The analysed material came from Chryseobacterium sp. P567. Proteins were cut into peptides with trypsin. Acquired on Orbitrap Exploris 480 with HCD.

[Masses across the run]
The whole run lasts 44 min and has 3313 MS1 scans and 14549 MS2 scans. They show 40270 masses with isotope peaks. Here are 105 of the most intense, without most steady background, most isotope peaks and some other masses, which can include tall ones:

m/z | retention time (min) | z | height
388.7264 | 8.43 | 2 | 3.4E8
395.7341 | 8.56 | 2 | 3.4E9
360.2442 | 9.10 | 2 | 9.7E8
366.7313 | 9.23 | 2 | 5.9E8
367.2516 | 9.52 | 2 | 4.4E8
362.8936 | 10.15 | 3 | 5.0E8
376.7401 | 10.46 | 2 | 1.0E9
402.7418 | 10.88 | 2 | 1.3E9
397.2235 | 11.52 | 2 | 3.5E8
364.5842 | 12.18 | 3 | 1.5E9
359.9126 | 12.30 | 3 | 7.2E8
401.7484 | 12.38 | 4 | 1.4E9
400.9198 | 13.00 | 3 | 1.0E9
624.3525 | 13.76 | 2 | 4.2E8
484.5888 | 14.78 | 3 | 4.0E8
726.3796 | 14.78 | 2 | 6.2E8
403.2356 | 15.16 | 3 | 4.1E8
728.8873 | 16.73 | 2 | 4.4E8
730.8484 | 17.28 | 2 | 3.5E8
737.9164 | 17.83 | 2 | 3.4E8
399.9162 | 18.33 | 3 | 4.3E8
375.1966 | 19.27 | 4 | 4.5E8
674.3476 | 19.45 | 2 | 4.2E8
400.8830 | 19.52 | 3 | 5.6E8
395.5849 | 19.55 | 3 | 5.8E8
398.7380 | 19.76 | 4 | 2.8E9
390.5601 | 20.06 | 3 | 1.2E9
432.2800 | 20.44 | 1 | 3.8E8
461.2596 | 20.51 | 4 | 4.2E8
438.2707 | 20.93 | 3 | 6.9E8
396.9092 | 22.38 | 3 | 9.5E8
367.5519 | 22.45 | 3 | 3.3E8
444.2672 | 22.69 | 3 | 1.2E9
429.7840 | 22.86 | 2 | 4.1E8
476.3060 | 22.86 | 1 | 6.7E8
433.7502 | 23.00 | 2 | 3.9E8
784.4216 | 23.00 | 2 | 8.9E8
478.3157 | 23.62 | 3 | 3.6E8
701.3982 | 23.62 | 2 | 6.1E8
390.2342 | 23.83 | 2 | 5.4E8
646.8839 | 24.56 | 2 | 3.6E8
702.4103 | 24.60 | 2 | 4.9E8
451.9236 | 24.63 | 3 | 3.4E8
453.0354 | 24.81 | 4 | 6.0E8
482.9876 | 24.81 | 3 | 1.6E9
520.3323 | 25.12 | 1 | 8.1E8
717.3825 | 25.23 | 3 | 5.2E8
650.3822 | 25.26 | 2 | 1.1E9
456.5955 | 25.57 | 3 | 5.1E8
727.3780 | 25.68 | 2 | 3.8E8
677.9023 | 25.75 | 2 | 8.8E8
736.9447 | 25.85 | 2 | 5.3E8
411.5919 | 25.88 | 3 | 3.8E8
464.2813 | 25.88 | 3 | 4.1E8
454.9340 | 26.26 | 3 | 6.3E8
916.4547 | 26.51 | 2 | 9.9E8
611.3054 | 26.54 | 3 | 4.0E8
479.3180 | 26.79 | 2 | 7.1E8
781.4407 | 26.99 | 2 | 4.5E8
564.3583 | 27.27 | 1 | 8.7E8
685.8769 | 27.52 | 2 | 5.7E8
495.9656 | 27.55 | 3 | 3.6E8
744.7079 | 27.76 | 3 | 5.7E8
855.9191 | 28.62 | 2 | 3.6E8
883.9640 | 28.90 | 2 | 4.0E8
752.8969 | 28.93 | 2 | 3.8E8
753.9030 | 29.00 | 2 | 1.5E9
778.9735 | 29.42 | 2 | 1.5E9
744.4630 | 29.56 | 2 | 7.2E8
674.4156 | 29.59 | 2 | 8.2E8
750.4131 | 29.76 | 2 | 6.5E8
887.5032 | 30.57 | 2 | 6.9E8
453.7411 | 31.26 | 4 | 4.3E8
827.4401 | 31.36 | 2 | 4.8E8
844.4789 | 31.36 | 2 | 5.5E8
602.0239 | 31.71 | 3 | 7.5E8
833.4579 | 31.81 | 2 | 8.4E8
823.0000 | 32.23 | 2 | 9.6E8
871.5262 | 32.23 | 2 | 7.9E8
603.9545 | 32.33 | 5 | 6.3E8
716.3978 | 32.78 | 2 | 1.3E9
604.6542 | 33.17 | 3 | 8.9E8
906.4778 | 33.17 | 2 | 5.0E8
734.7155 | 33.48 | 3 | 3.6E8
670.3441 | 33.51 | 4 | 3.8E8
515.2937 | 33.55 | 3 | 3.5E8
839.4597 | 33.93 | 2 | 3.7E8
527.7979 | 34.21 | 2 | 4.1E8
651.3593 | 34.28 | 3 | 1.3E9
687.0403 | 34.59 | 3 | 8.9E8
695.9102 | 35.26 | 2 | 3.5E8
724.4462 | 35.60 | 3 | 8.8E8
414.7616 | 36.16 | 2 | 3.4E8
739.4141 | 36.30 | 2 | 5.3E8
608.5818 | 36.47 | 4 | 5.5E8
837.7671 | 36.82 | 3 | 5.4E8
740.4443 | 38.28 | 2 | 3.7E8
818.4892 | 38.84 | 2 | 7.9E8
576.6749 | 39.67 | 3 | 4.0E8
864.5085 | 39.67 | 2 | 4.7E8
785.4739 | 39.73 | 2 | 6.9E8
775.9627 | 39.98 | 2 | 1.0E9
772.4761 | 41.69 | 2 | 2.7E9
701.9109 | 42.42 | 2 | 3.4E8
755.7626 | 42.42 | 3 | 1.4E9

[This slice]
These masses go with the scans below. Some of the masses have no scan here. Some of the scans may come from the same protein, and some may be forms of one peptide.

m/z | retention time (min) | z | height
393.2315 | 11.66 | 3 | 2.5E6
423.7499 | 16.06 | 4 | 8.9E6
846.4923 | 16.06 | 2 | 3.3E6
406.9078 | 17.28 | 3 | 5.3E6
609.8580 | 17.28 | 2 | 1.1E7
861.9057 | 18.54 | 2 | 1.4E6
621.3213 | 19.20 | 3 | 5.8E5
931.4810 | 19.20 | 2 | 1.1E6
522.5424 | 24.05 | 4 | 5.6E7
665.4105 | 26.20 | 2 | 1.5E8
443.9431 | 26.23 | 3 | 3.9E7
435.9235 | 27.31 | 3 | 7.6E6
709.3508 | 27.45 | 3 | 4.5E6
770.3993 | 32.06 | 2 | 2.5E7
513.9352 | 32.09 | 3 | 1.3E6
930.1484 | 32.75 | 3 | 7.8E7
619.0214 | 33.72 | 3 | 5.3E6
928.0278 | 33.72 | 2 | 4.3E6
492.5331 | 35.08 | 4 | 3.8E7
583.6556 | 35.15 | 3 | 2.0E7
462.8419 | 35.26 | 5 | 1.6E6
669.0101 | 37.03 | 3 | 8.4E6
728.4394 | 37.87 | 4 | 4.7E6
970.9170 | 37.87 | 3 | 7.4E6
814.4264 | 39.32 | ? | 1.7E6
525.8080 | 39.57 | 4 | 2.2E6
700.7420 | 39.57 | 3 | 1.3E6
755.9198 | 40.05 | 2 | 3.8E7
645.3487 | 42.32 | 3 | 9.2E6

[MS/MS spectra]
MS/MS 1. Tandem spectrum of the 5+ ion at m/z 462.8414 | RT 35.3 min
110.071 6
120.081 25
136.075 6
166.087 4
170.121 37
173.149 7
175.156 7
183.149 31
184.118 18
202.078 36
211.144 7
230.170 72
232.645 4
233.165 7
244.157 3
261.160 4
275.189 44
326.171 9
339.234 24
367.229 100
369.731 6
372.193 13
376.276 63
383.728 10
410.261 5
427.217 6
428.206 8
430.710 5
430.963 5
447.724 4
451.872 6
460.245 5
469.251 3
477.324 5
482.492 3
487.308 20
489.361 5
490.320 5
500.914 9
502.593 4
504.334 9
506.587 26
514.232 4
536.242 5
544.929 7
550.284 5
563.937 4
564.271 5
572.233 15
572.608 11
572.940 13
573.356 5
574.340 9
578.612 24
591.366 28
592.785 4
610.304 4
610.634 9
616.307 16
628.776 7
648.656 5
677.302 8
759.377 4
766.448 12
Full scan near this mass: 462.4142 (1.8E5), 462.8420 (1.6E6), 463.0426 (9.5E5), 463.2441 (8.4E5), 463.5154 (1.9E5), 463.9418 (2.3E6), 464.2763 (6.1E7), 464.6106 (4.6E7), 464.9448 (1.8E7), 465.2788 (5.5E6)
Best hit: unidentified

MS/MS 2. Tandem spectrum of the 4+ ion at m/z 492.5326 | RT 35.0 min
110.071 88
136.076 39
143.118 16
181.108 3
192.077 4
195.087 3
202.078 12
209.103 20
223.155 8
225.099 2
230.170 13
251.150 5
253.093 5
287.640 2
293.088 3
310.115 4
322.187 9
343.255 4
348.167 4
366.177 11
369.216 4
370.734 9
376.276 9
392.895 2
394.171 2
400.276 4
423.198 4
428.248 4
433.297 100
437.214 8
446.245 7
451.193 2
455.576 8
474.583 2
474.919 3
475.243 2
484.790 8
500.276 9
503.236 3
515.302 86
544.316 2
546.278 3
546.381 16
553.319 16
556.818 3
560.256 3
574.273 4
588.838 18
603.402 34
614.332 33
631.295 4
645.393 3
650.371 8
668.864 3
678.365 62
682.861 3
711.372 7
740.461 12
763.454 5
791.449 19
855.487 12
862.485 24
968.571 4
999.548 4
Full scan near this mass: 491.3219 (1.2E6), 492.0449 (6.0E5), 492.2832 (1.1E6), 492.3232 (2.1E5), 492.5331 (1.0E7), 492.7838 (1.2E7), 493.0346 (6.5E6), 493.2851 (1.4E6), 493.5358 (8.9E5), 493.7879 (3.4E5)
Best hit: [TMT6plex]-IGDYIAHIDHGIGK[TMT6plex]
Conf.: 99%
Source protein: Transcription-repair-coupling factor (mfd, A0A411DR78, Chryseobacterium indologenes)
Ions assigned: 110.071 is imm. H, 136.076 is imm. Y, 181.108 is int(AH-CO), 195.087 is int(HG), 209.103 is int(AH), 223.155 is int(HI-CO), 225.099 is int(DH-CO), 230.170 is cleaved tag, 251.150 is int(HI), 253.093 is int(DH), 310.115 is int(DHG), 322.187 is int(IAH), 343.255 is b1, 366.177 is int(HID), 369.216 is y8(3+), 370.734 is y5(2+), 376.276 is y1, 392.895 is y9(3+), 400.276 is b2, 423.198 is int(IDHG), 428.248 is y6(2+), 433.297 is y2, 437.214 is int(AHID), 455.576 is b10(3+), 474.583 is b11(3+), 474.919 is b11(3+) isotope, 484.790 is y7(2+), 500.276 is b7(2+), 503.236 is int(HIDH), 515.302 is b3, 544.316 is y8-H2O(2+), 546.381 is y3, 553.319 is y8(2+), 556.818 is b8(2+), 588.838 is y9(2+), 603.402 is y4, 614.332 is b9(2+), 650.371 is a4, 678.365 is b4, 682.861 is b10(2+), 711.372 is b11(2+), 740.461 is y5, 763.454 is a5, 791.449 is b5, 855.487 is y6, 862.485 is b6, 968.571 is y7, 999.548 is b7

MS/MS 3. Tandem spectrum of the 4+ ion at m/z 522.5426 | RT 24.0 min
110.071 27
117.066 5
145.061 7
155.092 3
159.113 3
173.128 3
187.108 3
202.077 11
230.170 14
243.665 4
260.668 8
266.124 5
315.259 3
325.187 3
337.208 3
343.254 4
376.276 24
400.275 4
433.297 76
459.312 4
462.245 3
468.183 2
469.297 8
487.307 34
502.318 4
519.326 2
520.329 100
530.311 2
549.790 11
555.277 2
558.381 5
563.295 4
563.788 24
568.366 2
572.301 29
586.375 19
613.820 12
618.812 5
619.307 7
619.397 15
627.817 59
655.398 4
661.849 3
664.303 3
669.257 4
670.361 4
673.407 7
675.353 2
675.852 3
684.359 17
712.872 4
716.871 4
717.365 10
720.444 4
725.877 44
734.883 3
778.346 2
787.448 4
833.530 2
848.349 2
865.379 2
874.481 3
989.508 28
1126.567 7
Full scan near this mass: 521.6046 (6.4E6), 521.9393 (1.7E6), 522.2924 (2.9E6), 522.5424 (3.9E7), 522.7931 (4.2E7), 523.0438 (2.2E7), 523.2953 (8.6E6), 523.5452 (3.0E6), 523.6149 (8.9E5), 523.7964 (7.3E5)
Best hit: [TMT6plex]-IGSVSNSDHQLTVSGK[TMT6plex]
Conf.: 99%
Source protein: Large ribosomal subunit protein uL2 (rplB, A0A1N7MVM2, Chryseobacterium gambrini)
Ions assigned: 110.071 is imm. H, 117.066 is int(GS-CO), 145.061 is int(GS), 159.113 is int(SV-CO), 187.108 is int(SV), 230.170 is cleaved tag, 260.668 is y3(2+), 266.124 is int(HQ), 315.259 is a1, 343.254 is b1, 376.276 is y1, 400.275 is b2, 433.297 is y2, 459.312 is a3, 468.183 is int(SDHQ), 469.297 is b3-H2O, 487.307 is b3, 502.318 is y3-H2O, 520.329 is y3, 555.277 is b9-NH3(2+), 558.381 is a4, 563.295 is y14(3+), 563.788 is b9(2+), 568.366 is b4-H2O, 586.375 is b4, 618.812 is b10-H2O(2+), 619.307 is b10-NH3(2+), 619.397 is y4, 627.817 is b10(2+), 655.398 is b5-H2O, 673.407 is b5, 675.353 is b11-H2O(2+), 675.852 is b11-NH3(2+), 684.359 is b11(2+), 720.444 is y5, 725.877 is b12-H2O(2+), 734.883 is b12(2+), 787.448 is b6, 833.530 is y6, 874.481 is b7, 989.508 is b8, 1126.567 is b9

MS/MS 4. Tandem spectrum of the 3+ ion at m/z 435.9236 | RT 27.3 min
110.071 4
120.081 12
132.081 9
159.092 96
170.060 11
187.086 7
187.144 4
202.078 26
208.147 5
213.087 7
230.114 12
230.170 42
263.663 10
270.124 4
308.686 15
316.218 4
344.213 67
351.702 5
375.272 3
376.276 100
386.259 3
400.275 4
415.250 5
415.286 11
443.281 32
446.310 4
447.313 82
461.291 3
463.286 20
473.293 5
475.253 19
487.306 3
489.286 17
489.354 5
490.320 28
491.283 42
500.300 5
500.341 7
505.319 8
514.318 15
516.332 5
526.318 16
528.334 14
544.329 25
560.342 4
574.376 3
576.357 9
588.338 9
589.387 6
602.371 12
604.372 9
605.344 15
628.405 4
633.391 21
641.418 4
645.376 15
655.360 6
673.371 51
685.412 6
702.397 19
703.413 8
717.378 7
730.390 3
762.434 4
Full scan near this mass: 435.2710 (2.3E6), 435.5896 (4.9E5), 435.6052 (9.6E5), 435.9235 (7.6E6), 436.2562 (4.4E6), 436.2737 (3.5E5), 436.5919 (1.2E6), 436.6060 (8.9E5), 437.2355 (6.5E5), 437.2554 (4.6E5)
Best hit: [TMT6plex]-NVTEWAK[TMT6plex]
Conf.: 95%
Source protein: Coproporphyrinogen-III oxidase (hemN, A0A411DM26, Chryseobacterium indologenes)
Ions assigned: 159.092 is imm. W, 230.170 is cleaved tag, 308.686 is y3-NH3(2+), 316.218 is a1, 344.213 is b1, 376.276 is y1, 415.286 is a2, 443.281 is b2, 447.313 is y2, 516.332 is a3, 526.318 is b3-H2O, 544.329 is b3, 633.391 is y3, 645.376 is a4, 655.360 is b4-H2O, 673.371 is b4, 762.434 is y4

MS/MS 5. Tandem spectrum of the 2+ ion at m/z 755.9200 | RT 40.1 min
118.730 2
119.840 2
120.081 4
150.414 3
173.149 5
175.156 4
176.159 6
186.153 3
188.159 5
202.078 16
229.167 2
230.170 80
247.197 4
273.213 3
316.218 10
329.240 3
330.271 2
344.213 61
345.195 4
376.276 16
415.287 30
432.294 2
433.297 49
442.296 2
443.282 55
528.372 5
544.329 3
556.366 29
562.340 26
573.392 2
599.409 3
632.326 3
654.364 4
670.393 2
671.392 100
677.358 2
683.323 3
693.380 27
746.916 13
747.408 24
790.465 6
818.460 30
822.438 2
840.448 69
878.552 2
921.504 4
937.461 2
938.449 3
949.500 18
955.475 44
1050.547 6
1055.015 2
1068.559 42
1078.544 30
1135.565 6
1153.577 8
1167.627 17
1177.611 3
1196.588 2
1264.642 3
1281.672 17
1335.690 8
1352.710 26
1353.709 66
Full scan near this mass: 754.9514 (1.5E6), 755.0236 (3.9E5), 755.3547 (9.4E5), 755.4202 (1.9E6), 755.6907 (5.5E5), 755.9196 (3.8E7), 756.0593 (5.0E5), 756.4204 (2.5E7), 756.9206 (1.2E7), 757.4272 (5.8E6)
Best hit: [TMT6plex]-NVLDFMEGK[TMT6plex]
Conf.: 99%
Source protein: Transcription-repair-coupling factor (mfd, A0A411DR78, Chryseobacterium indologenes)
Ions assigned: 120.081 is imm. F, 230.170 is cleaved tag, 316.218 is a1, 344.213 is b1, 376.276 is y1, 415.287 is a2, 433.297 is y2, 443.282 is b2, 528.372 is a3, 544.329 is y3-H2O, 556.366 is b3, 562.340 is y3, 654.364 is b4-NH3, 671.392 is b4, 693.380 is y4, 746.916 is parent-H2O(2+), 747.408 is parent-NH3(2+), 790.465 is a5, 818.460 is b5, 822.438 is y5-H2O, 840.448 is y5, 921.504 is a6, 937.461 is y6-H2O, 938.449 is y6-NH3, 949.500 is b6, 955.475 is y6, 1050.547 is y7-H2O, 1068.559 is y7, 1078.544 is b7, 1135.565 is b8, 1167.627 is y8

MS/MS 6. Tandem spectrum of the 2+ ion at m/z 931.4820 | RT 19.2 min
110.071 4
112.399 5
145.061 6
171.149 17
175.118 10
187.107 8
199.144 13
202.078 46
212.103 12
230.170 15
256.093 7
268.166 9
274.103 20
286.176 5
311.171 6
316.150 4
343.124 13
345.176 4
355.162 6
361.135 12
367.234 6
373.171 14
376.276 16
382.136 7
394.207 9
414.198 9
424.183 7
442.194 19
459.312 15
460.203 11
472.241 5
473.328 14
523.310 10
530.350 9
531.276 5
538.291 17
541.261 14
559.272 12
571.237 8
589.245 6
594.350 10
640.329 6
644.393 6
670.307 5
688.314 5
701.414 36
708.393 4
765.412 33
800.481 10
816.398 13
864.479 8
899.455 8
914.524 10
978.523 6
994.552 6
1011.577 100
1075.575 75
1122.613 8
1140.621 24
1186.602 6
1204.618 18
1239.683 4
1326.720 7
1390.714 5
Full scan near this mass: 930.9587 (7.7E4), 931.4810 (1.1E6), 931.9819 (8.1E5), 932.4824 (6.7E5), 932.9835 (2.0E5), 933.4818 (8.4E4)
Best hit: VVSGESVEPNVGNAM[Oxidation]K[TMT6plex]
Conf.: 99%
Source protein: Large ribosomal subunit protein uL2 (rplB, A0A1N7MVM2, Chryseobacterium gambrini)
Ions assigned: 171.149 is a2, 199.144 is b2, 230.170 is cleaved tag, 256.093 is int(SGE-H2O), 268.166 is b3-H2O, 274.103 is int(SGE), 286.176 is b3, 311.171 is int(PNV), 316.150 is int(ESV), 361.135 is int(SGES), 373.171 is int(VSGE), 376.276 is y1, 459.312 is y2-CH4SO, 472.241 is b5, 523.310 is y2, 530.350 is y3-CH4SO, 531.276 is a6, 538.291 is y8(2+), 541.261 is b6-H2O, 559.272 is b6, 594.350 is y3, 640.329 is b7-H2O, 644.393 is y4-CH4SO, 701.414 is y5-CH4SO, 708.393 is y4, 765.412 is y5, 800.481 is y6-CH4SO, 864.479 is y6, 914.524 is y7-CH4SO, 978.523 is y7, 1011.577 is y8-CH4SO, 1075.575 is y8, 1140.621 is y9-CH4SO, 1186.602 is y9-H2O, 1204.618 is y9, 1239.683 is y10-CH4SO, 1326.720 is y11-CH4SO, 1390.714 is y11

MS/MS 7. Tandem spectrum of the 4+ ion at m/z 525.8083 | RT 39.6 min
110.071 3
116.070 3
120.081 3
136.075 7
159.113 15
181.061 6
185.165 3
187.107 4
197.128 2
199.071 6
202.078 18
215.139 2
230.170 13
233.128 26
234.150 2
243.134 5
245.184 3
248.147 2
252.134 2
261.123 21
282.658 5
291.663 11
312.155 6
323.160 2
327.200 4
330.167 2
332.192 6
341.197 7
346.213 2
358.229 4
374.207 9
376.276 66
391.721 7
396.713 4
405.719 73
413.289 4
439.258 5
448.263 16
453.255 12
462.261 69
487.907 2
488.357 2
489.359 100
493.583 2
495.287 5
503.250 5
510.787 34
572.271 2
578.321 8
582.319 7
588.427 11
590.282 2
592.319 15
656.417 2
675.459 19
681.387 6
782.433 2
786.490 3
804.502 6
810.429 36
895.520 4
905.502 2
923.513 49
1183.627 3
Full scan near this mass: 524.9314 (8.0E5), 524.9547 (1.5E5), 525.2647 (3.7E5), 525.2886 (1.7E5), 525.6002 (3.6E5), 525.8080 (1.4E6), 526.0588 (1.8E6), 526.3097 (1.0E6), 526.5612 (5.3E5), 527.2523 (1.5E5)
Best hit: [TMT6plex]-QHSVEIPYLESVLK[TMT6plex]
Conf.: 99%
Source protein: a variant or close relative of Coproporphyrinogen-III oxidase (hemN, A0A411DM26, Chryseobacterium indologenes)
Ions assigned: 110.071 is imm. H, 136.075 is imm. Y, 159.113 is int(SV-CO), 187.107 is int(SV), 215.139 is int(EI-CO), 230.170 is cleaved tag, 233.128 is int(PY-CO), 243.134 is int(EI), 245.184 is y2(2+), 248.147 is b2(2+), 261.123 is int(PY), 282.658 is b3-H2O(2+), 291.663 is b3(2+), 312.155 is int(LES-H2O), 330.167 is int(LES), 332.192 is b4-H2O(2+), 341.197 is b4(2+), 358.229 is b1, 374.207 is int(IPY), 376.276 is y1, 396.713 is b5-H2O(2+), 405.719 is b5(2+), 439.258 is int(VEIP), 453.255 is b6-H2O(2+), 462.261 is b6(2+), 489.359 is y2, 495.287 is b2, 503.250 is int(EIPY), 510.787 is b7(2+), 582.319 is b3, 588.427 is y3, 590.282 is int(PYLES), 592.319 is b8(2+), 675.459 is y4, 681.387 is b4, 782.433 is a5, 786.490 is y5-H2O, 804.502 is y5, 810.429 is b5, 895.520 is a6, 905.502 is b6-H2O, 923.513 is b6, 1183.627 is b8

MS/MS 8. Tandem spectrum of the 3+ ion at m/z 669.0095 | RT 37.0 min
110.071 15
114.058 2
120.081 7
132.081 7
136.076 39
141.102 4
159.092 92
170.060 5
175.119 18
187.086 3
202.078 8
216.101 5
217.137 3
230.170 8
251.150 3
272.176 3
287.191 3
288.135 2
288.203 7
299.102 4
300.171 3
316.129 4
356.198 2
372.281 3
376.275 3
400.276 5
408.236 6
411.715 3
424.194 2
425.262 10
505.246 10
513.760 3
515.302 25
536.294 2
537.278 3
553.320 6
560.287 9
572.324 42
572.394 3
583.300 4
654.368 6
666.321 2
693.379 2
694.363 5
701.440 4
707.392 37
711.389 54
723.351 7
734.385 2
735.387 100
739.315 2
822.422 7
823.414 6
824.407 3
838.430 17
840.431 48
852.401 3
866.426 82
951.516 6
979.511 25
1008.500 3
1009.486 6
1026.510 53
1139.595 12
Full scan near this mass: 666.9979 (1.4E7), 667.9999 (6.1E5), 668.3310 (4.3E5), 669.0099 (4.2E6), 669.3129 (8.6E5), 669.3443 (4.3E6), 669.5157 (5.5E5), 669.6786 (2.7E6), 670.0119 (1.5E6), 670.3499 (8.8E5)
Best hit: [TMT6plex]-GIDGYMIWEGTQHLR
Conf.: 40%
Also possible: [TMT6plex]-GIDGYMIWEGTQHIR 40%; [TMT6plex]-GVEGYMIWEGTQHLR 20%
Source protein: N-acetyltransferase domain-containing protein (AOB46_15445, A0A0N0ZTK6, Chryseobacterium indologenes), if the peptide is right
Ions assigned for the leading candidate: 110.071 is imm. H, 136.076 is imm. Y, 159.092 is imm. W, 175.119 is y1, 230.170 is cleaved tag, 251.150 is int(HL), 272.176 is int(IW-CO), 287.191 is b1, 288.135 is int(WE-CO), 288.203 is y2, 300.171 is int(IW), 316.129 is int(WE), 356.198 is y6(2+), 372.281 is a2, 400.276 is b2, 408.236 is y3-NH3, 411.715 is y7-H2O(2+), 424.194 is int(GTQH), 425.262 is y3, 505.246 is y8-NH3(2+), 513.760 is y8(2+), 515.302 is b3, 536.294 is y4-NH3, 553.320 is y4, 572.324 is b4, 654.368 is y5, 693.379 is y6-H2O, 694.363 is y6-NH3, 707.392 is a5, 711.389 is y6, 735.387 is b5, 822.422 is y7-H2O, 838.430 is a6, 840.431 is y7, 866.426 is b6, 951.516 is a7, 979.511 is b7, 1008.500 is y8-H2O, 1009.486 is y8-NH3, 1026.510 is y8, 1139.595 is y9

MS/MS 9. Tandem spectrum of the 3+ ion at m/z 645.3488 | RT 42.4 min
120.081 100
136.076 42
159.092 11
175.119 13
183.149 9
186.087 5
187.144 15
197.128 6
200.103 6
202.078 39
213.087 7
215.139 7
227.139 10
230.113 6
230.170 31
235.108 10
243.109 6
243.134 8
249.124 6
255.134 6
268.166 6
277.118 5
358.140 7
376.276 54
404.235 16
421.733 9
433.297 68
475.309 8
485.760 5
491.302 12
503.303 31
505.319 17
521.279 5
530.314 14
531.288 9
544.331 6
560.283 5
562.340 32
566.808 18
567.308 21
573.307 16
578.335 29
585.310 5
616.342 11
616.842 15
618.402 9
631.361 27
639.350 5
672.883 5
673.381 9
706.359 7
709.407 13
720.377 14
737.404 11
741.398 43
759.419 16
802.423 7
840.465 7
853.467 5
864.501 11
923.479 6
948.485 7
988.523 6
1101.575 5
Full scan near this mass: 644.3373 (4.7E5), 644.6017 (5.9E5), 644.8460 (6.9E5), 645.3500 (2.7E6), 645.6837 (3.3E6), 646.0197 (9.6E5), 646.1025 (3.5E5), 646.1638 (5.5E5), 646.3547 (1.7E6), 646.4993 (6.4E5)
Best hit: TLGPIIEEVASDFEGK[TMT6plex]
Conf.: 90%
Source protein: Thioredoxin (trxA, A0A1Z3VXB4, Chryseobacterium indologenes)
Ions assigned: 120.081 is imm. F, 187.144 is a2, 197.128 is b2-H2O, 215.139 is b2, 230.170 is cleaved tag, 268.166 is int(LGP), 376.276 is y1, 433.297 is y2, 544.331 is y3-H2O, 562.340 is y3, 639.350 is parent-H2O(3+), 709.407 is y4, 853.467 is b8

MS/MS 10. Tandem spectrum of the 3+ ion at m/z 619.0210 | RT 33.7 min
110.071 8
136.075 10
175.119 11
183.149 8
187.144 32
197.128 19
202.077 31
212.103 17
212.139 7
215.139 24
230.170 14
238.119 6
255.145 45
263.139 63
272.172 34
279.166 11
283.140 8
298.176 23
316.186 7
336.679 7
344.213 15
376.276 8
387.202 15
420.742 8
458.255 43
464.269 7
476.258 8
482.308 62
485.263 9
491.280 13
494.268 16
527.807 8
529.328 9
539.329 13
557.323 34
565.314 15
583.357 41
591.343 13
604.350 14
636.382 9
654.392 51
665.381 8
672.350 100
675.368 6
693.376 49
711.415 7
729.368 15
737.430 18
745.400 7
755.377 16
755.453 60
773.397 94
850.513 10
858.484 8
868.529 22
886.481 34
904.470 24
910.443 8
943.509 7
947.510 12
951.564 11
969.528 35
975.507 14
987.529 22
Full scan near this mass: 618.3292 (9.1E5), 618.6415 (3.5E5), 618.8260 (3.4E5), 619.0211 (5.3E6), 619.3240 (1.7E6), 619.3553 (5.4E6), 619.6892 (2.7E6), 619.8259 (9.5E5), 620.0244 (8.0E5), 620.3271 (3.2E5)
Best hit: [TMT6plex]-NNVDTLTLTATPIPR
Conf.: 99%
Source protein: Transcription-repair-coupling factor (mfd, A0A411DR78, Chryseobacterium indologenes)
Ions assigned: 175.119 is y1, 187.144 is int(TL-CO), 197.128 is int(TL-H2O), 215.139 is int(TL), 230.170 is cleaved tag, 255.145 is y2-NH3, 272.172 is y2, 298.176 is int(TLT-H2O), 316.186 is int(TLT), 344.213 is b1, 458.255 is b2, 482.308 is y4, 529.328 is a3, 557.323 is b3, 583.357 is y5, 636.382 is y6-H2O, 654.392 is y6, 672.350 is b4, 737.430 is y7-H2O, 745.400 is a5, 773.397 is b5, 850.513 is y8-H2O, 858.484 is a6, 868.529 is y8, 886.481 is b6, 951.564 is y9-H2O, 987.529 is b7

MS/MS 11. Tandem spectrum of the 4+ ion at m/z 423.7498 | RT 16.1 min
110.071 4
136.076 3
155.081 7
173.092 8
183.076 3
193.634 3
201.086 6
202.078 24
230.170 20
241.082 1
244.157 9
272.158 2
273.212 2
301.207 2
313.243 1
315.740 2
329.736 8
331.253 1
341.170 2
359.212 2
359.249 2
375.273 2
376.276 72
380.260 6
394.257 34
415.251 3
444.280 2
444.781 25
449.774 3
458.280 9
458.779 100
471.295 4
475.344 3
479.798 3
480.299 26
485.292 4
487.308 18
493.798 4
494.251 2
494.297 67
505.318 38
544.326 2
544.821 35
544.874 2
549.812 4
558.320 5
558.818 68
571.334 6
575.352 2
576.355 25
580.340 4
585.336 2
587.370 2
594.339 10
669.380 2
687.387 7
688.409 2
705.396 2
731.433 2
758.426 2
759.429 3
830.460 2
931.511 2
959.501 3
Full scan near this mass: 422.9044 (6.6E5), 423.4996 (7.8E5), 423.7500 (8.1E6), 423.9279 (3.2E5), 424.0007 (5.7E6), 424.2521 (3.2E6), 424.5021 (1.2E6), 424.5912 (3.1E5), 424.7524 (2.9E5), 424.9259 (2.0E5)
Best hit: [TMT6plex]-AK[TMT6plex]EEAEAEK[TMT6plex]
Conf.: 99%
Source protein: 3-methyl-2-oxobutanoate hydroxymethyltransferase (panB, A0A411DP04, Chryseobacterium indologenes)
Ions assigned: 173.092 is int(EA-CO), 183.076 is int(EA-H2O), 201.086 is int(EA), 230.170 is cleaved tag, 244.157 is y2-H2O(2+), 273.212 is a1, 301.207 is b1, 329.736 is b2(2+), 359.249 is y1-NH3, 376.276 is y1, 394.257 is b3(2+), 449.774 is b4-H2O(2+), 458.779 is b4(2+), 485.292 is b5-H2O(2+), 487.308 is y2-H2O, 494.297 is b5(2+), 505.318 is y2, 549.812 is b6-H2O(2+), 558.818 is b6(2+), 576.355 is y3, 585.336 is b7-H2O(2+), 594.339 is b7(2+), 687.387 is y4-H2O, 705.396 is y4, 758.426 is y5-H2O

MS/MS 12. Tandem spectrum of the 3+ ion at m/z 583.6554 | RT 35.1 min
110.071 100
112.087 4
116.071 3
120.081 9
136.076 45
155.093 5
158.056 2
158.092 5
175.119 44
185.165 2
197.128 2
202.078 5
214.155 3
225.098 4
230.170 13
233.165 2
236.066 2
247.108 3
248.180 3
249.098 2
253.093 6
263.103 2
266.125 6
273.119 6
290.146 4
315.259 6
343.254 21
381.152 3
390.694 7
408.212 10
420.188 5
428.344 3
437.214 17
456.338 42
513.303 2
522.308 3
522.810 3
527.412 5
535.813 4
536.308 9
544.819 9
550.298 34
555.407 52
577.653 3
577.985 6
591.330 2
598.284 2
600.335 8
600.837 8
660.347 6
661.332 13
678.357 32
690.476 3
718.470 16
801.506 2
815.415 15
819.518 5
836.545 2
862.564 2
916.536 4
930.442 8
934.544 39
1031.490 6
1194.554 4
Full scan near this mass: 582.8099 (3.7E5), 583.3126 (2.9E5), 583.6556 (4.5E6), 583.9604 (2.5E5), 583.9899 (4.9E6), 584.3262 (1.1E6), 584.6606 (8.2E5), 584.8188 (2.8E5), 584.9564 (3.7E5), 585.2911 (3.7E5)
Best hit: [TMT6plex]-LLVYTDHQIFDR
Conf.: 50%
Also possible: [TMT6plex]-ILVYTDHQIFDR 50%
Source protein: Transcription-repair-coupling factor (mfd, A0A411DR78, Chryseobacterium indologenes)
Ions assigned for the leading candidate: 110.071 is imm. H, 112.087 is imm. R-NH3, 120.081 is imm. F, 136.076 is imm. Y, 158.092 is y1-NH3, 175.119 is y1, 225.098 is int(DH-CO), 230.170 is cleaved tag, 253.093 is int(DH), 263.103 is int(FD), 266.125 is int(HQ), 273.119 is y2-NH3, 290.146 is y2, 315.259 is a1, 343.254 is b1, 381.152 is int(DHQ), 408.212 is y6(2+), 420.188 is y3-NH3, 428.344 is a2, 437.214 is y3, 456.338 is b2, 527.412 is a3, 536.308 is b7(2+), 550.298 is y4, 555.407 is b3, 577.653 is parent-H2O(3+), 577.985 is parent-NH3(3+), 591.330 is b8-H2O(2+), 600.335 is b8(2+), 600.837 is b8(2+) isotope, 660.347 is y5-H2O, 661.332 is y5-NH3, 678.357 is y5, 690.476 is a4, 718.470 is b4, 801.506 is b5-H2O, 815.415 is y6, 819.518 is b5, 916.536 is b6-H2O, 930.442 is y7, 934.544 is b6, 1031.490 is y8, 1194.554 is y9

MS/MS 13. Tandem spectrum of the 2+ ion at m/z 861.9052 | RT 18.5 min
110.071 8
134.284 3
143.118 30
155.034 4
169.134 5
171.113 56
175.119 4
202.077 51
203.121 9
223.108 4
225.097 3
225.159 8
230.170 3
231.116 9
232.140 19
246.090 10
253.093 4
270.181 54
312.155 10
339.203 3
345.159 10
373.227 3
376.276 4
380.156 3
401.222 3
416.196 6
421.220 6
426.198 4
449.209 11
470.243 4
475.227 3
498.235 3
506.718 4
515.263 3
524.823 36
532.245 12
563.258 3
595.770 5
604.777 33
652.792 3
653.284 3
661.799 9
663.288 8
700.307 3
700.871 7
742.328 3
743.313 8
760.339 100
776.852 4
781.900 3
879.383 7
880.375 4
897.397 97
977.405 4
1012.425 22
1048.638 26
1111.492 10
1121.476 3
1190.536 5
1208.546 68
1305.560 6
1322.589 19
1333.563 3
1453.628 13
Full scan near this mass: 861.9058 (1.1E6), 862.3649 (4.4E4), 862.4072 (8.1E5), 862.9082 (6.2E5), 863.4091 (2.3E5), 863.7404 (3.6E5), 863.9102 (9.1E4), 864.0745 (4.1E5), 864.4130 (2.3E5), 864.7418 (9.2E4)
Best hit: AVVMNPVDHPMGGGEGR
Conf.: 99%
Source protein: Large ribosomal subunit protein uL2 (rplB, A0A1N7MVM2, Chryseobacterium gambrini)
Ions assigned: 110.071 is imm. H, 143.118 is a2, 171.113 is b2, 175.119 is y1, 203.121 is int(VM-CO), 225.097 is int(DH-CO), 231.116 is int(VM), 232.140 is y2, 246.090 is int(MN), 253.093 is int(DH), 270.181 is b3, 312.155 is int(PVD), 345.159 is int(VMN), 373.227 is a4, 401.222 is b4, 426.198 is int(NPVD), 475.227 is y5, 498.235 is b5-NH3, 506.718 is y10(2+), 515.263 is b5, 532.245 is y6, 595.770 is y12-H2O(2+), 604.777 is y12(2+), 652.792 is y13-H2O(2+), 653.284 is y13-NH3(2+), 661.799 is y13(2+), 663.288 is y7, 742.328 is y8-H2O, 743.313 is y8-NH3, 760.339 is y8, 776.852 is y15(2+), 879.383 is y9-H2O, 880.375 is y9-NH3, 897.397 is y9, 1012.425 is y10, 1111.492 is y11, 1190.536 is y12-H2O, 1208.546 is y12, 1305.560 is y13-NH3, 1322.589 is y13, 1453.628 is y14

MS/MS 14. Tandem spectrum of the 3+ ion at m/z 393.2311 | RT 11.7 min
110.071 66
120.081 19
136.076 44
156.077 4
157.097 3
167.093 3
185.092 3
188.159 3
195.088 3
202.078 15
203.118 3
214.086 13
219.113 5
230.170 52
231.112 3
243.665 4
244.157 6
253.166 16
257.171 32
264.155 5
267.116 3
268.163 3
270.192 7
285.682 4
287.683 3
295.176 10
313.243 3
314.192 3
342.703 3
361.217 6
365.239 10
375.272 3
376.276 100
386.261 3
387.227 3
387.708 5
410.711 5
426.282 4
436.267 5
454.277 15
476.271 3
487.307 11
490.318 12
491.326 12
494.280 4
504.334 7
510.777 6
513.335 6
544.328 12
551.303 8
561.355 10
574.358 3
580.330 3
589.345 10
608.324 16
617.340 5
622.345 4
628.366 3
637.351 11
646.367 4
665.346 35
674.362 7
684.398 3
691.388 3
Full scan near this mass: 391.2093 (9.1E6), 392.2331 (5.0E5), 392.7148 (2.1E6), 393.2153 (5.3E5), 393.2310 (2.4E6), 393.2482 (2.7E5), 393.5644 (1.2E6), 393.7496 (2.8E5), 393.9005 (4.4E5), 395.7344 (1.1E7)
Best hit: [TMT6plex]-YTGGGHK[TMT6plex]
Conf.: 90%
Source protein: Large ribosomal subunit protein uL2 (rplB, A0A1N7MVM2, Chryseobacterium gambrini)
Ions assigned: 110.071 is imm. H, 136.076 is imm. Y, 167.093 is int(GH-CO), 195.088 is int(GH), 230.170 is cleaved tag, 257.171 is y2(2+), 285.682 is y3(2+), 314.192 is y4(2+), 342.703 is y5(2+), 365.239 is a1, 376.276 is y1, 387.227 is parent-H2O(3+), 476.271 is b2-H2O, 494.280 is b2, 513.335 is y2, 551.303 is b3, 580.330 is a4, 608.324 is b4, 637.351 is a5, 665.346 is b5, 684.398 is y5

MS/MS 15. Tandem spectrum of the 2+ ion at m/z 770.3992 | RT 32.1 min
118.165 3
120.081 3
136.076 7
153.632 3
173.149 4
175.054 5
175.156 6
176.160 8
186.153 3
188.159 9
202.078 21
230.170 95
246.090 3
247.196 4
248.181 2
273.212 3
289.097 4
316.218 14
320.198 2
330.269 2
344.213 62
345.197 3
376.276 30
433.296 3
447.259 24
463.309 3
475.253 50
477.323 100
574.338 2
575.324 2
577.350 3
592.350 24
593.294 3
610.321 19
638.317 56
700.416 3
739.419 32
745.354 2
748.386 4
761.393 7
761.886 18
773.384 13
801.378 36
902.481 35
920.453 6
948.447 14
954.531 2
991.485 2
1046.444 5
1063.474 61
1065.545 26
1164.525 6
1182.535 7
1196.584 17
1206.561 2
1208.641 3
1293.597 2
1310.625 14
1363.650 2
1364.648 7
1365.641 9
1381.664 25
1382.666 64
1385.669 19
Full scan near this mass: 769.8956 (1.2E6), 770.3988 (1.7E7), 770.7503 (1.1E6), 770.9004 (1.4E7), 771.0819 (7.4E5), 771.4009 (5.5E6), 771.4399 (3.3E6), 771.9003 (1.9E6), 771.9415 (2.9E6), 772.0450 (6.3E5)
Best hit: [TMT6plex]-NMYYFDTK[TMT6plex]
Conf.: 99%
Source protein: Histidine kinase (EU348_11355, A0A411DMZ9, Chryseobacterium indologenes)
Ions assigned: 120.081 is imm. F, 136.076 is imm. Y, 230.170 is cleaved tag, 316.218 is a1, 344.213 is b1, 376.276 is y1, 447.259 is a2, 475.253 is b2, 477.323 is y2, 574.338 is y3-H2O, 575.324 is y3-NH3, 592.350 is y3, 610.321 is a3, 638.317 is b3, 739.419 is y4, 761.393 is parent-H2O(2+), 761.886 is parent-NH3(2+), 773.384 is a4, 801.378 is b4, 902.481 is y5, 920.453 is a5, 948.447 is b5, 1046.444 is b6-NH3, 1063.474 is b6, 1065.545 is y6, 1164.525 is b7, 1196.584 is y7

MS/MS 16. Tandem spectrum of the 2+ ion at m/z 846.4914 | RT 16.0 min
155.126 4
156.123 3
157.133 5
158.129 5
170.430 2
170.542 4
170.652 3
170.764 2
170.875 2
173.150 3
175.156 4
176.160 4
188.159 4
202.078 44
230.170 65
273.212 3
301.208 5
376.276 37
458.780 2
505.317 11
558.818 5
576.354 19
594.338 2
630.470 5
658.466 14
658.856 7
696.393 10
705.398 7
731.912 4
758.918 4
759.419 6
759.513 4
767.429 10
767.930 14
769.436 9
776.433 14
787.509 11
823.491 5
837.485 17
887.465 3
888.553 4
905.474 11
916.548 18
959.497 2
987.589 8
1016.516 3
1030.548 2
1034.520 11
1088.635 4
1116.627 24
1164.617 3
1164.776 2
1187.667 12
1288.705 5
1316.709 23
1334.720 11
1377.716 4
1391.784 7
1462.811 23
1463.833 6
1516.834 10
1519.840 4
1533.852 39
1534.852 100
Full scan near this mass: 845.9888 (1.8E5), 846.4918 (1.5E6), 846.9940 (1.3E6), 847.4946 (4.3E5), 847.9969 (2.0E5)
The same neutral mass as scan 11, at another charge and at about the same time. Shared peaks include scan 11's b1, b4(2+), b6(2+), b7(2+), y1, y2, y3 and y4.
Best hit: [TMT6plex]-AK[TMT6plex]EEAEAEK[TMT6plex]
Conf.: 99%
Source protein: 3-methyl-2-oxobutanoate hydroxymethyltransferase (panB, A0A411DP04, Chryseobacterium indologenes)
Ions assigned: 230.170 is cleaved tag, 273.212 is a1, 301.208 is b1, 376.276 is y1, 458.780 is b4(2+), 505.317 is y2, 558.818 is b6(2+), 576.354 is y3, 594.338 is b7(2+), 630.470 is a2, 658.466 is b2, 658.856 is b8(2+), 696.393 is y8(2+), 705.398 is y4, 759.513 is a3, 776.433 is y5, 787.509 is b3, 837.485 is parent-H2O(2+), 887.465 is y6-H2O, 888.553 is a4, 905.474 is y6, 916.548 is b4, 987.589 is b5, 1016.516 is y7-H2O, 1034.520 is y7, 1088.635 is a6, 1116.627 is b6, 1187.667 is b7, 1316.709 is b8, 1391.784 is y8

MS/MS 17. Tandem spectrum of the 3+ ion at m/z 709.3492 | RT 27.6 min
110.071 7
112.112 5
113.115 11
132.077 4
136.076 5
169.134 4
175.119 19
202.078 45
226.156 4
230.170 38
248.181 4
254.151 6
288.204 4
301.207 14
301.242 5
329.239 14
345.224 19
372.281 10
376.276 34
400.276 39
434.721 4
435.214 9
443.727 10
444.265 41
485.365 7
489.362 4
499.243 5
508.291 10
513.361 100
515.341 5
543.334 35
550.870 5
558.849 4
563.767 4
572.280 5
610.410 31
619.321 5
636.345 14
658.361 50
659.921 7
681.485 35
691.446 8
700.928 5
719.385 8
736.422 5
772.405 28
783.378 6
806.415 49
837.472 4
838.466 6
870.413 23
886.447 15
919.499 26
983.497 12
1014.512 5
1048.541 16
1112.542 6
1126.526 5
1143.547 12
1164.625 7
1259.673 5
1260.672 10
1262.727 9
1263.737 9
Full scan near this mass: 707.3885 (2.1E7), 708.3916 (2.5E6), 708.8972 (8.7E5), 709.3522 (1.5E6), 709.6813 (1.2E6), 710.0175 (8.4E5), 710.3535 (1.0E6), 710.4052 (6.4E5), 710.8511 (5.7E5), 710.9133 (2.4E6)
Best hit: [TMT6plex]-VDVDNNQEISM[Oxidation]QYGIR
Conf.: 99%
Source protein: Thioredoxin (trxA, A0A1Z3VXB4, Chryseobacterium indologenes)
Ions assigned: 136.076 is imm. Y, 175.119 is y1, 230.170 is cleaved tag, 288.204 is y2, 301.242 is a1, 329.239 is b1, 345.224 is y3, 444.265 is b2, 508.291 is y4, 515.341 is a3, 543.334 is b3, 619.321 is y5-NH3, 636.345 is y5, 658.361 is b4, 719.385 is y6-CH4SO, 772.405 is b5, 783.378 is y6, 806.415 is y7-CH4SO, 870.413 is y7, 886.447 is b6, 919.499 is y8-CH4SO, 983.497 is y8, 1014.512 is b7, 1048.541 is y9-CH4SO, 1112.542 is y9, 1126.526 is b8-NH3, 1143.547 is b8

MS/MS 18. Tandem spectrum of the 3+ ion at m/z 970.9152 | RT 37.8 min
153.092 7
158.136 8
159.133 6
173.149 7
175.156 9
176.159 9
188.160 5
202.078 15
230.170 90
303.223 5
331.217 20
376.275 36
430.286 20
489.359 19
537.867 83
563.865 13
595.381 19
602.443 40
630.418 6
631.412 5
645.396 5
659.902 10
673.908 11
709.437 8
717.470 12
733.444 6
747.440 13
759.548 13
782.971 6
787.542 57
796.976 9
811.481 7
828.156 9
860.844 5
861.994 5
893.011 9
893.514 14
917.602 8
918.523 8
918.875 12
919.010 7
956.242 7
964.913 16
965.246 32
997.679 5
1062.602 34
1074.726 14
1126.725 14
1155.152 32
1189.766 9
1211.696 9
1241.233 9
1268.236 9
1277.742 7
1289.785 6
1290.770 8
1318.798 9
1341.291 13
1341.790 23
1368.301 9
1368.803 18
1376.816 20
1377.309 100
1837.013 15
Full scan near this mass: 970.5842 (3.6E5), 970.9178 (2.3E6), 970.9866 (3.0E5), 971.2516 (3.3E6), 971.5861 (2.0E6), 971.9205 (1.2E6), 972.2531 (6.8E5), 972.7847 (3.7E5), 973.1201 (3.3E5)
Best hit: [TMT6plex]-TVK[TMT6plex]PLEYGFVEDK[TMT6plex]DILK[TMT6plex]
Conf.: 99%
Source protein: Gliding motility protein GldN (gldN, A0A5R9PSZ0, Chryseobacterium indologenes)
Ions assigned: 230.170 is cleaved tag, 303.223 is a1, 331.217 is b1, 376.275 is y1, 430.286 is b2, 489.359 is y2, 537.867 is y5(2+), 563.865 is b6(2+), 595.381 is y6(2+), 602.443 is y3, 645.396 is b7(2+), 659.902 is y7(2+), 673.908 is b8(2+), 709.437 is y8(2+), 717.470 is y4, 747.440 is b9(2+), 759.548 is a3, 782.971 is y9(2+), 787.542 is b3, 796.976 is b10(2+), 811.481 is y10(2+), 860.844 is y16(3+), 893.011 is y11(2+), 893.514 is y11(2+) isotope, 919.010 is b12(2+), 964.913 is parent-H2O(3+), 965.246 is parent-NH3(3+), 997.679 is b5, 1062.602 is y14(2+), 1074.726 is y5, 1126.725 is b6, 1155.152 is b14(2+), 1211.696 is b15(2+), 1241.233 is y15(2+), 1268.236 is b16(2+), 1289.785 is b7, 1290.770 is y16(2+), 1318.798 is y7, 1837.013 is b12

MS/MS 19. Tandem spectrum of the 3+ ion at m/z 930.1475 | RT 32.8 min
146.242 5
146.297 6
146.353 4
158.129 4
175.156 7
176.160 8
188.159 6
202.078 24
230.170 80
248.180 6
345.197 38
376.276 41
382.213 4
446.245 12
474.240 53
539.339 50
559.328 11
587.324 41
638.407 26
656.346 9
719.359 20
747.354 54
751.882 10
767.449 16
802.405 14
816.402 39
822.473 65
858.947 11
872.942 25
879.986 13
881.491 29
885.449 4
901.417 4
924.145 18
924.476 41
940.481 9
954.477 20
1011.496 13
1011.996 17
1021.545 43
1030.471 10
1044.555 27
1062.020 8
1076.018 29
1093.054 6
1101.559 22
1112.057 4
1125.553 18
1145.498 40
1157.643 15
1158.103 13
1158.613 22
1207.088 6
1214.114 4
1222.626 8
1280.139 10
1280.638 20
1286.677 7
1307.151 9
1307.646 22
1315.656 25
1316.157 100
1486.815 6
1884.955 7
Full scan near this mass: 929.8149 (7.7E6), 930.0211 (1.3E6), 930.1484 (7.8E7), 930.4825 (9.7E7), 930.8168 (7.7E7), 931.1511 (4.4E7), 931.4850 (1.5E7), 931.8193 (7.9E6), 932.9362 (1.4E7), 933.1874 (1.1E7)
Best hit: [TMT6plex]-DEIC[Carbamidomethyl]PGEDK[TMT6plex]ELYNEVYK[TMT6plex]
Conf.: 99%
Source protein: Lysine--tRNA ligase (lysS, A0A411DLS2, Chryseobacterium indologenes)
Ions assigned: 230.170 is cleaved tag, 345.197 is b1, 376.276 is y1, 446.245 is a2, 474.240 is b2, 539.339 is y2, 559.328 is a3, 587.324 is b3, 638.407 is y3, 719.359 is a4, 747.354 is b4, 751.882 is b9(2+), 767.449 is y4, 816.402 is b10(2+), 822.473 is y9(2+), 872.942 is b11(2+), 879.986 is y10(2+), 881.491 is y5, 885.449 is int(PGEDK[TMT6plex]E), 924.145 is parent-H2O(3+), 924.476 is parent-NH3(3+), 954.477 is b12(2+), 1011.496 is b13(2+), 1011.996 is b13(2+) isotope, 1021.545 is y13(2+), 1030.471 is b7, 1044.555 is y6, 1076.018 is b14(2+), 1093.054 is y14-NH3(2+), 1101.559 is y14(2+), 1125.553 is b15(2+), 1145.498 is b8, 1157.643 is y7, 1158.103 is y15(2+), 1158.613 is y15(2+) isotope, 1207.088 is b16(2+), 1214.114 is y16-NH3(2+), 1222.626 is y16(2+), 1286.677 is y8

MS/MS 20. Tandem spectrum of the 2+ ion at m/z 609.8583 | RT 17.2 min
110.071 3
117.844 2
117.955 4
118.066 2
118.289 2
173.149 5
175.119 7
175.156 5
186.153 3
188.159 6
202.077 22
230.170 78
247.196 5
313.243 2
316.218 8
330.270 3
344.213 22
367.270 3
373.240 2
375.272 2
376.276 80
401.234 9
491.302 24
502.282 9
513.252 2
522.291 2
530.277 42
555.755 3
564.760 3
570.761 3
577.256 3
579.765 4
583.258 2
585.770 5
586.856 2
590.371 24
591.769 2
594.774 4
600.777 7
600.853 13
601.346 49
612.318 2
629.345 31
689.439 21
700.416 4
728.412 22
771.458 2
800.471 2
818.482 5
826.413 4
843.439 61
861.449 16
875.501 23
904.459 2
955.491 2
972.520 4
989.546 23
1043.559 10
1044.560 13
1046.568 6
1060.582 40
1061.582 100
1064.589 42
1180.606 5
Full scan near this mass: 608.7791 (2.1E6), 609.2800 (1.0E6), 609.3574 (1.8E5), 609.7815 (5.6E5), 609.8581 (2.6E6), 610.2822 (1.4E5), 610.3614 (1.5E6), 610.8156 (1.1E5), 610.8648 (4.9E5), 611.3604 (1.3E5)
Best hit: [TMT6plex]-NGEVVDK[TMT6plex]
Conf.: 99%
Source protein: Thioredoxin (trxA, A0A1Z3VXB4, Chryseobacterium indologenes)
Ions assigned: 230.170 is cleaved tag, 316.218 is a1, 344.213 is b1, 373.240 is a2, 376.276 is y1, 401.234 is b2, 491.302 is y2, 502.282 is a3, 513.252 is b3-NH3, 530.277 is b3, 590.371 is y3, 600.853 is parent-H2O(2+), 601.346 is parent-NH3(2+), 612.318 is b4-NH3, 629.345 is b4, 689.439 is y4, 700.416 is a5, 728.412 is b5, 800.471 is y5-H2O, 818.482 is y5, 826.413 is b6-NH3, 843.439 is b6, 875.501 is y6

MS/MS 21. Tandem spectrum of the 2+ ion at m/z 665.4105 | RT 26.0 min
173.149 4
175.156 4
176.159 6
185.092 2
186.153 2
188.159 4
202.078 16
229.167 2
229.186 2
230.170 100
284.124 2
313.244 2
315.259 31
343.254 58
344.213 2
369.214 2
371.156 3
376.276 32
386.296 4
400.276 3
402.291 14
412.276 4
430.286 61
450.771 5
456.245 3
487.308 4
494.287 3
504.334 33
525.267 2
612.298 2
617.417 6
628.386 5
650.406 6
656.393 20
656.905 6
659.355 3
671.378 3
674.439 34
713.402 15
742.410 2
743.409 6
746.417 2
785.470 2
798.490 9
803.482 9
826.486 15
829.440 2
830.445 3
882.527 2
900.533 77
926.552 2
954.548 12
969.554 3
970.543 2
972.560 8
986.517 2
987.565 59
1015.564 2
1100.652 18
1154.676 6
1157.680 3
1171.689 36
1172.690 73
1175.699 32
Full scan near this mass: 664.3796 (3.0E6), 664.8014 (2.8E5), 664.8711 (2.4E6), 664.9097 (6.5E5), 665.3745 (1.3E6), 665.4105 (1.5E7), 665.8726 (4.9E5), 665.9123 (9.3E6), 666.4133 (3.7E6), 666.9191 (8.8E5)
Best hit: [TMT6plex]-LSPEGIQK[TMT6plex]
Conf.: 99%
Source protein: Gliding motility protein GldN (gldN, A0A5R9PSZ0, Chryseobacterium indologenes)
Ions assigned: 185.092 is int(SP), 230.170 is cleaved tag, 284.124 is int(PEG), 315.259 is a1, 343.254 is b1, 371.156 is int(SPEG), 376.276 is y1, 402.291 is a2, 412.276 is b2-H2O, 430.286 is b2, 450.771 is y6(2+), 487.308 is y2-NH3, 494.287 is y7(2+), 504.334 is y2, 525.267 is int(PEGIQ), 617.417 is y3, 674.439 is y4, 713.402 is b5, 785.470 is y5-H2O, 798.490 is a6, 803.482 is y5, 826.486 is b6, 882.527 is y6-H2O, 900.533 is y6, 926.552 is a7, 954.548 is b7, 969.554 is y7-H2O, 970.543 is y7-NH3, 987.565 is y7

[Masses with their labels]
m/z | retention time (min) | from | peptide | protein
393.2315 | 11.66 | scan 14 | [TMT6plex]-YTGGGHK[TMT6plex] | rplB
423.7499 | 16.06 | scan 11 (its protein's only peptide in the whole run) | [TMT6plex]-AK[TMT6plex]EEAEAEK[TMT6plex] | panB (rests on one peptide)
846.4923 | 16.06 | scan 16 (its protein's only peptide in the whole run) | [TMT6plex]-AK[TMT6plex]EEAEAEK[TMT6plex] | panB (rests on one peptide)
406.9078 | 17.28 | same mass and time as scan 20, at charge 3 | [TMT6plex]-NGEVVDK[TMT6plex] | trxA
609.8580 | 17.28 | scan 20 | [TMT6plex]-NGEVVDK[TMT6plex] | trxA
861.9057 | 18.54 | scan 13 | AVVMNPVDHPMGGGEGR | rplB
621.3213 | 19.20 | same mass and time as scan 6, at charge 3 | VVSGESVEPNVGNAM[Oxidation]K[TMT6plex] | rplB
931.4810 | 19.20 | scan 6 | VVSGESVEPNVGNAM[Oxidation]K[TMT6plex] | rplB
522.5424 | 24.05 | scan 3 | [TMT6plex]-IGSVSNSDHQLTVSGK[TMT6plex] | rplB
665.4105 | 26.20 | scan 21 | [TMT6plex]-LSPEGIQK[TMT6plex] | gldN
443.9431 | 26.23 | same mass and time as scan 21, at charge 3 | [TMT6plex]-LSPEGIQK[TMT6plex] | gldN
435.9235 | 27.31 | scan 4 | [TMT6plex]-NVTEWAK[TMT6plex] | hemN
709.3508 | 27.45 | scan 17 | [TMT6plex]-VDVDNNQEISM[Oxidation]QYGIR | trxA
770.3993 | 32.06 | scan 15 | [TMT6plex]-NMYYFDTK[TMT6plex] | Histidine kinase (A0A411DMZ9)
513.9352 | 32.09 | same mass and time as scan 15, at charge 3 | [TMT6plex]-NMYYFDTK[TMT6plex] | Histidine kinase (A0A411DMZ9)
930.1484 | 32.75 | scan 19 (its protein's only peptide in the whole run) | [TMT6plex]-DEIC[Carbamidomethyl]PGEDK[TMT6plex]ELYNEVYK[TMT6plex] | lysS (rests on one peptide)
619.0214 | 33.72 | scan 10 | [TMT6plex]-NNVDTLTLTATPIPR | mfd
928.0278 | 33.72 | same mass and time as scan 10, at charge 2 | [TMT6plex]-NNVDTLTLTATPIPR | mfd
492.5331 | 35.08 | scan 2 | [TMT6plex]-IGDYIAHIDHGIGK[TMT6plex] | mfd
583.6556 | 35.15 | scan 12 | [TMT6plex]-LLVYTDHQIFDR (I or L uncertain) | mfd
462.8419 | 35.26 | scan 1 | no label | -
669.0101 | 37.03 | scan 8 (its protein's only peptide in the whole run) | [TMT6plex]-GIDGYMIWEGTQHLR (only a guess) | N-acetyltransferase domain-containing protein (A0A0N0ZTK6), if the peptide is right (rests on one peptide)
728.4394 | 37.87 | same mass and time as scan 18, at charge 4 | [TMT6plex]-TVK[TMT6plex]PLEYGFVEDK[TMT6plex]DILK[TMT6plex] | gldN
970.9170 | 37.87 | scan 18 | [TMT6plex]-TVK[TMT6plex]PLEYGFVEDK[TMT6plex]DILK[TMT6plex] | gldN
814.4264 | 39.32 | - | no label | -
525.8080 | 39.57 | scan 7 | [TMT6plex]-QHSVEIPYLESVLK[TMT6plex] | a variant or close relative of hemN
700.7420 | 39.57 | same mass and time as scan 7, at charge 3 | [TMT6plex]-QHSVEIPYLESVLK[TMT6plex] | a variant or close relative of hemN
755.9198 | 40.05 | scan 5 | [TMT6plex]-NVLDFMEGK[TMT6plex] | mfd
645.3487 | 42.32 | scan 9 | TLGPIIEEVASDFEGK[TMT6plex] | trxA

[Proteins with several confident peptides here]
- Scans 2, 5, 10 and 12: 4 peptides of Transcription-repair-coupling factor (mfd, A0A411DR78, Chryseobacterium indologenes). These scans cover residues 400-411, 437-450, 705-719 and 811-819 of its 1122 residues.
- Scans 3, 6, 13 and 14: 4 peptides of Large ribosomal subunit protein uL2 (rplB, A0A1N7MVM2, Chryseobacterium gambrini). These scans cover residues 53-59, 116-131, 192-207 and 222-238 of its 273 residues.
- Scans 4 and 7: 2 peptides of Coproporphyrinogen-III oxidase (hemN, A0A411DM26, Chryseobacterium indologenes) or of its close relatives.
- Scans 9, 17 and 20: 3 peptides of Thioredoxin (trxA, A0A1Z3VXB4, Chryseobacterium indologenes). These scans cover residues 35-50, 56-71 and 81-87 of its 105 residues.
- Scans 18 and 21: 2 peptides of Gliding motility protein GldN (gldN, A0A5R9PSZ0, Chryseobacterium indologenes). These scans cover residues 49-65 and 125-132 of its 312 residues.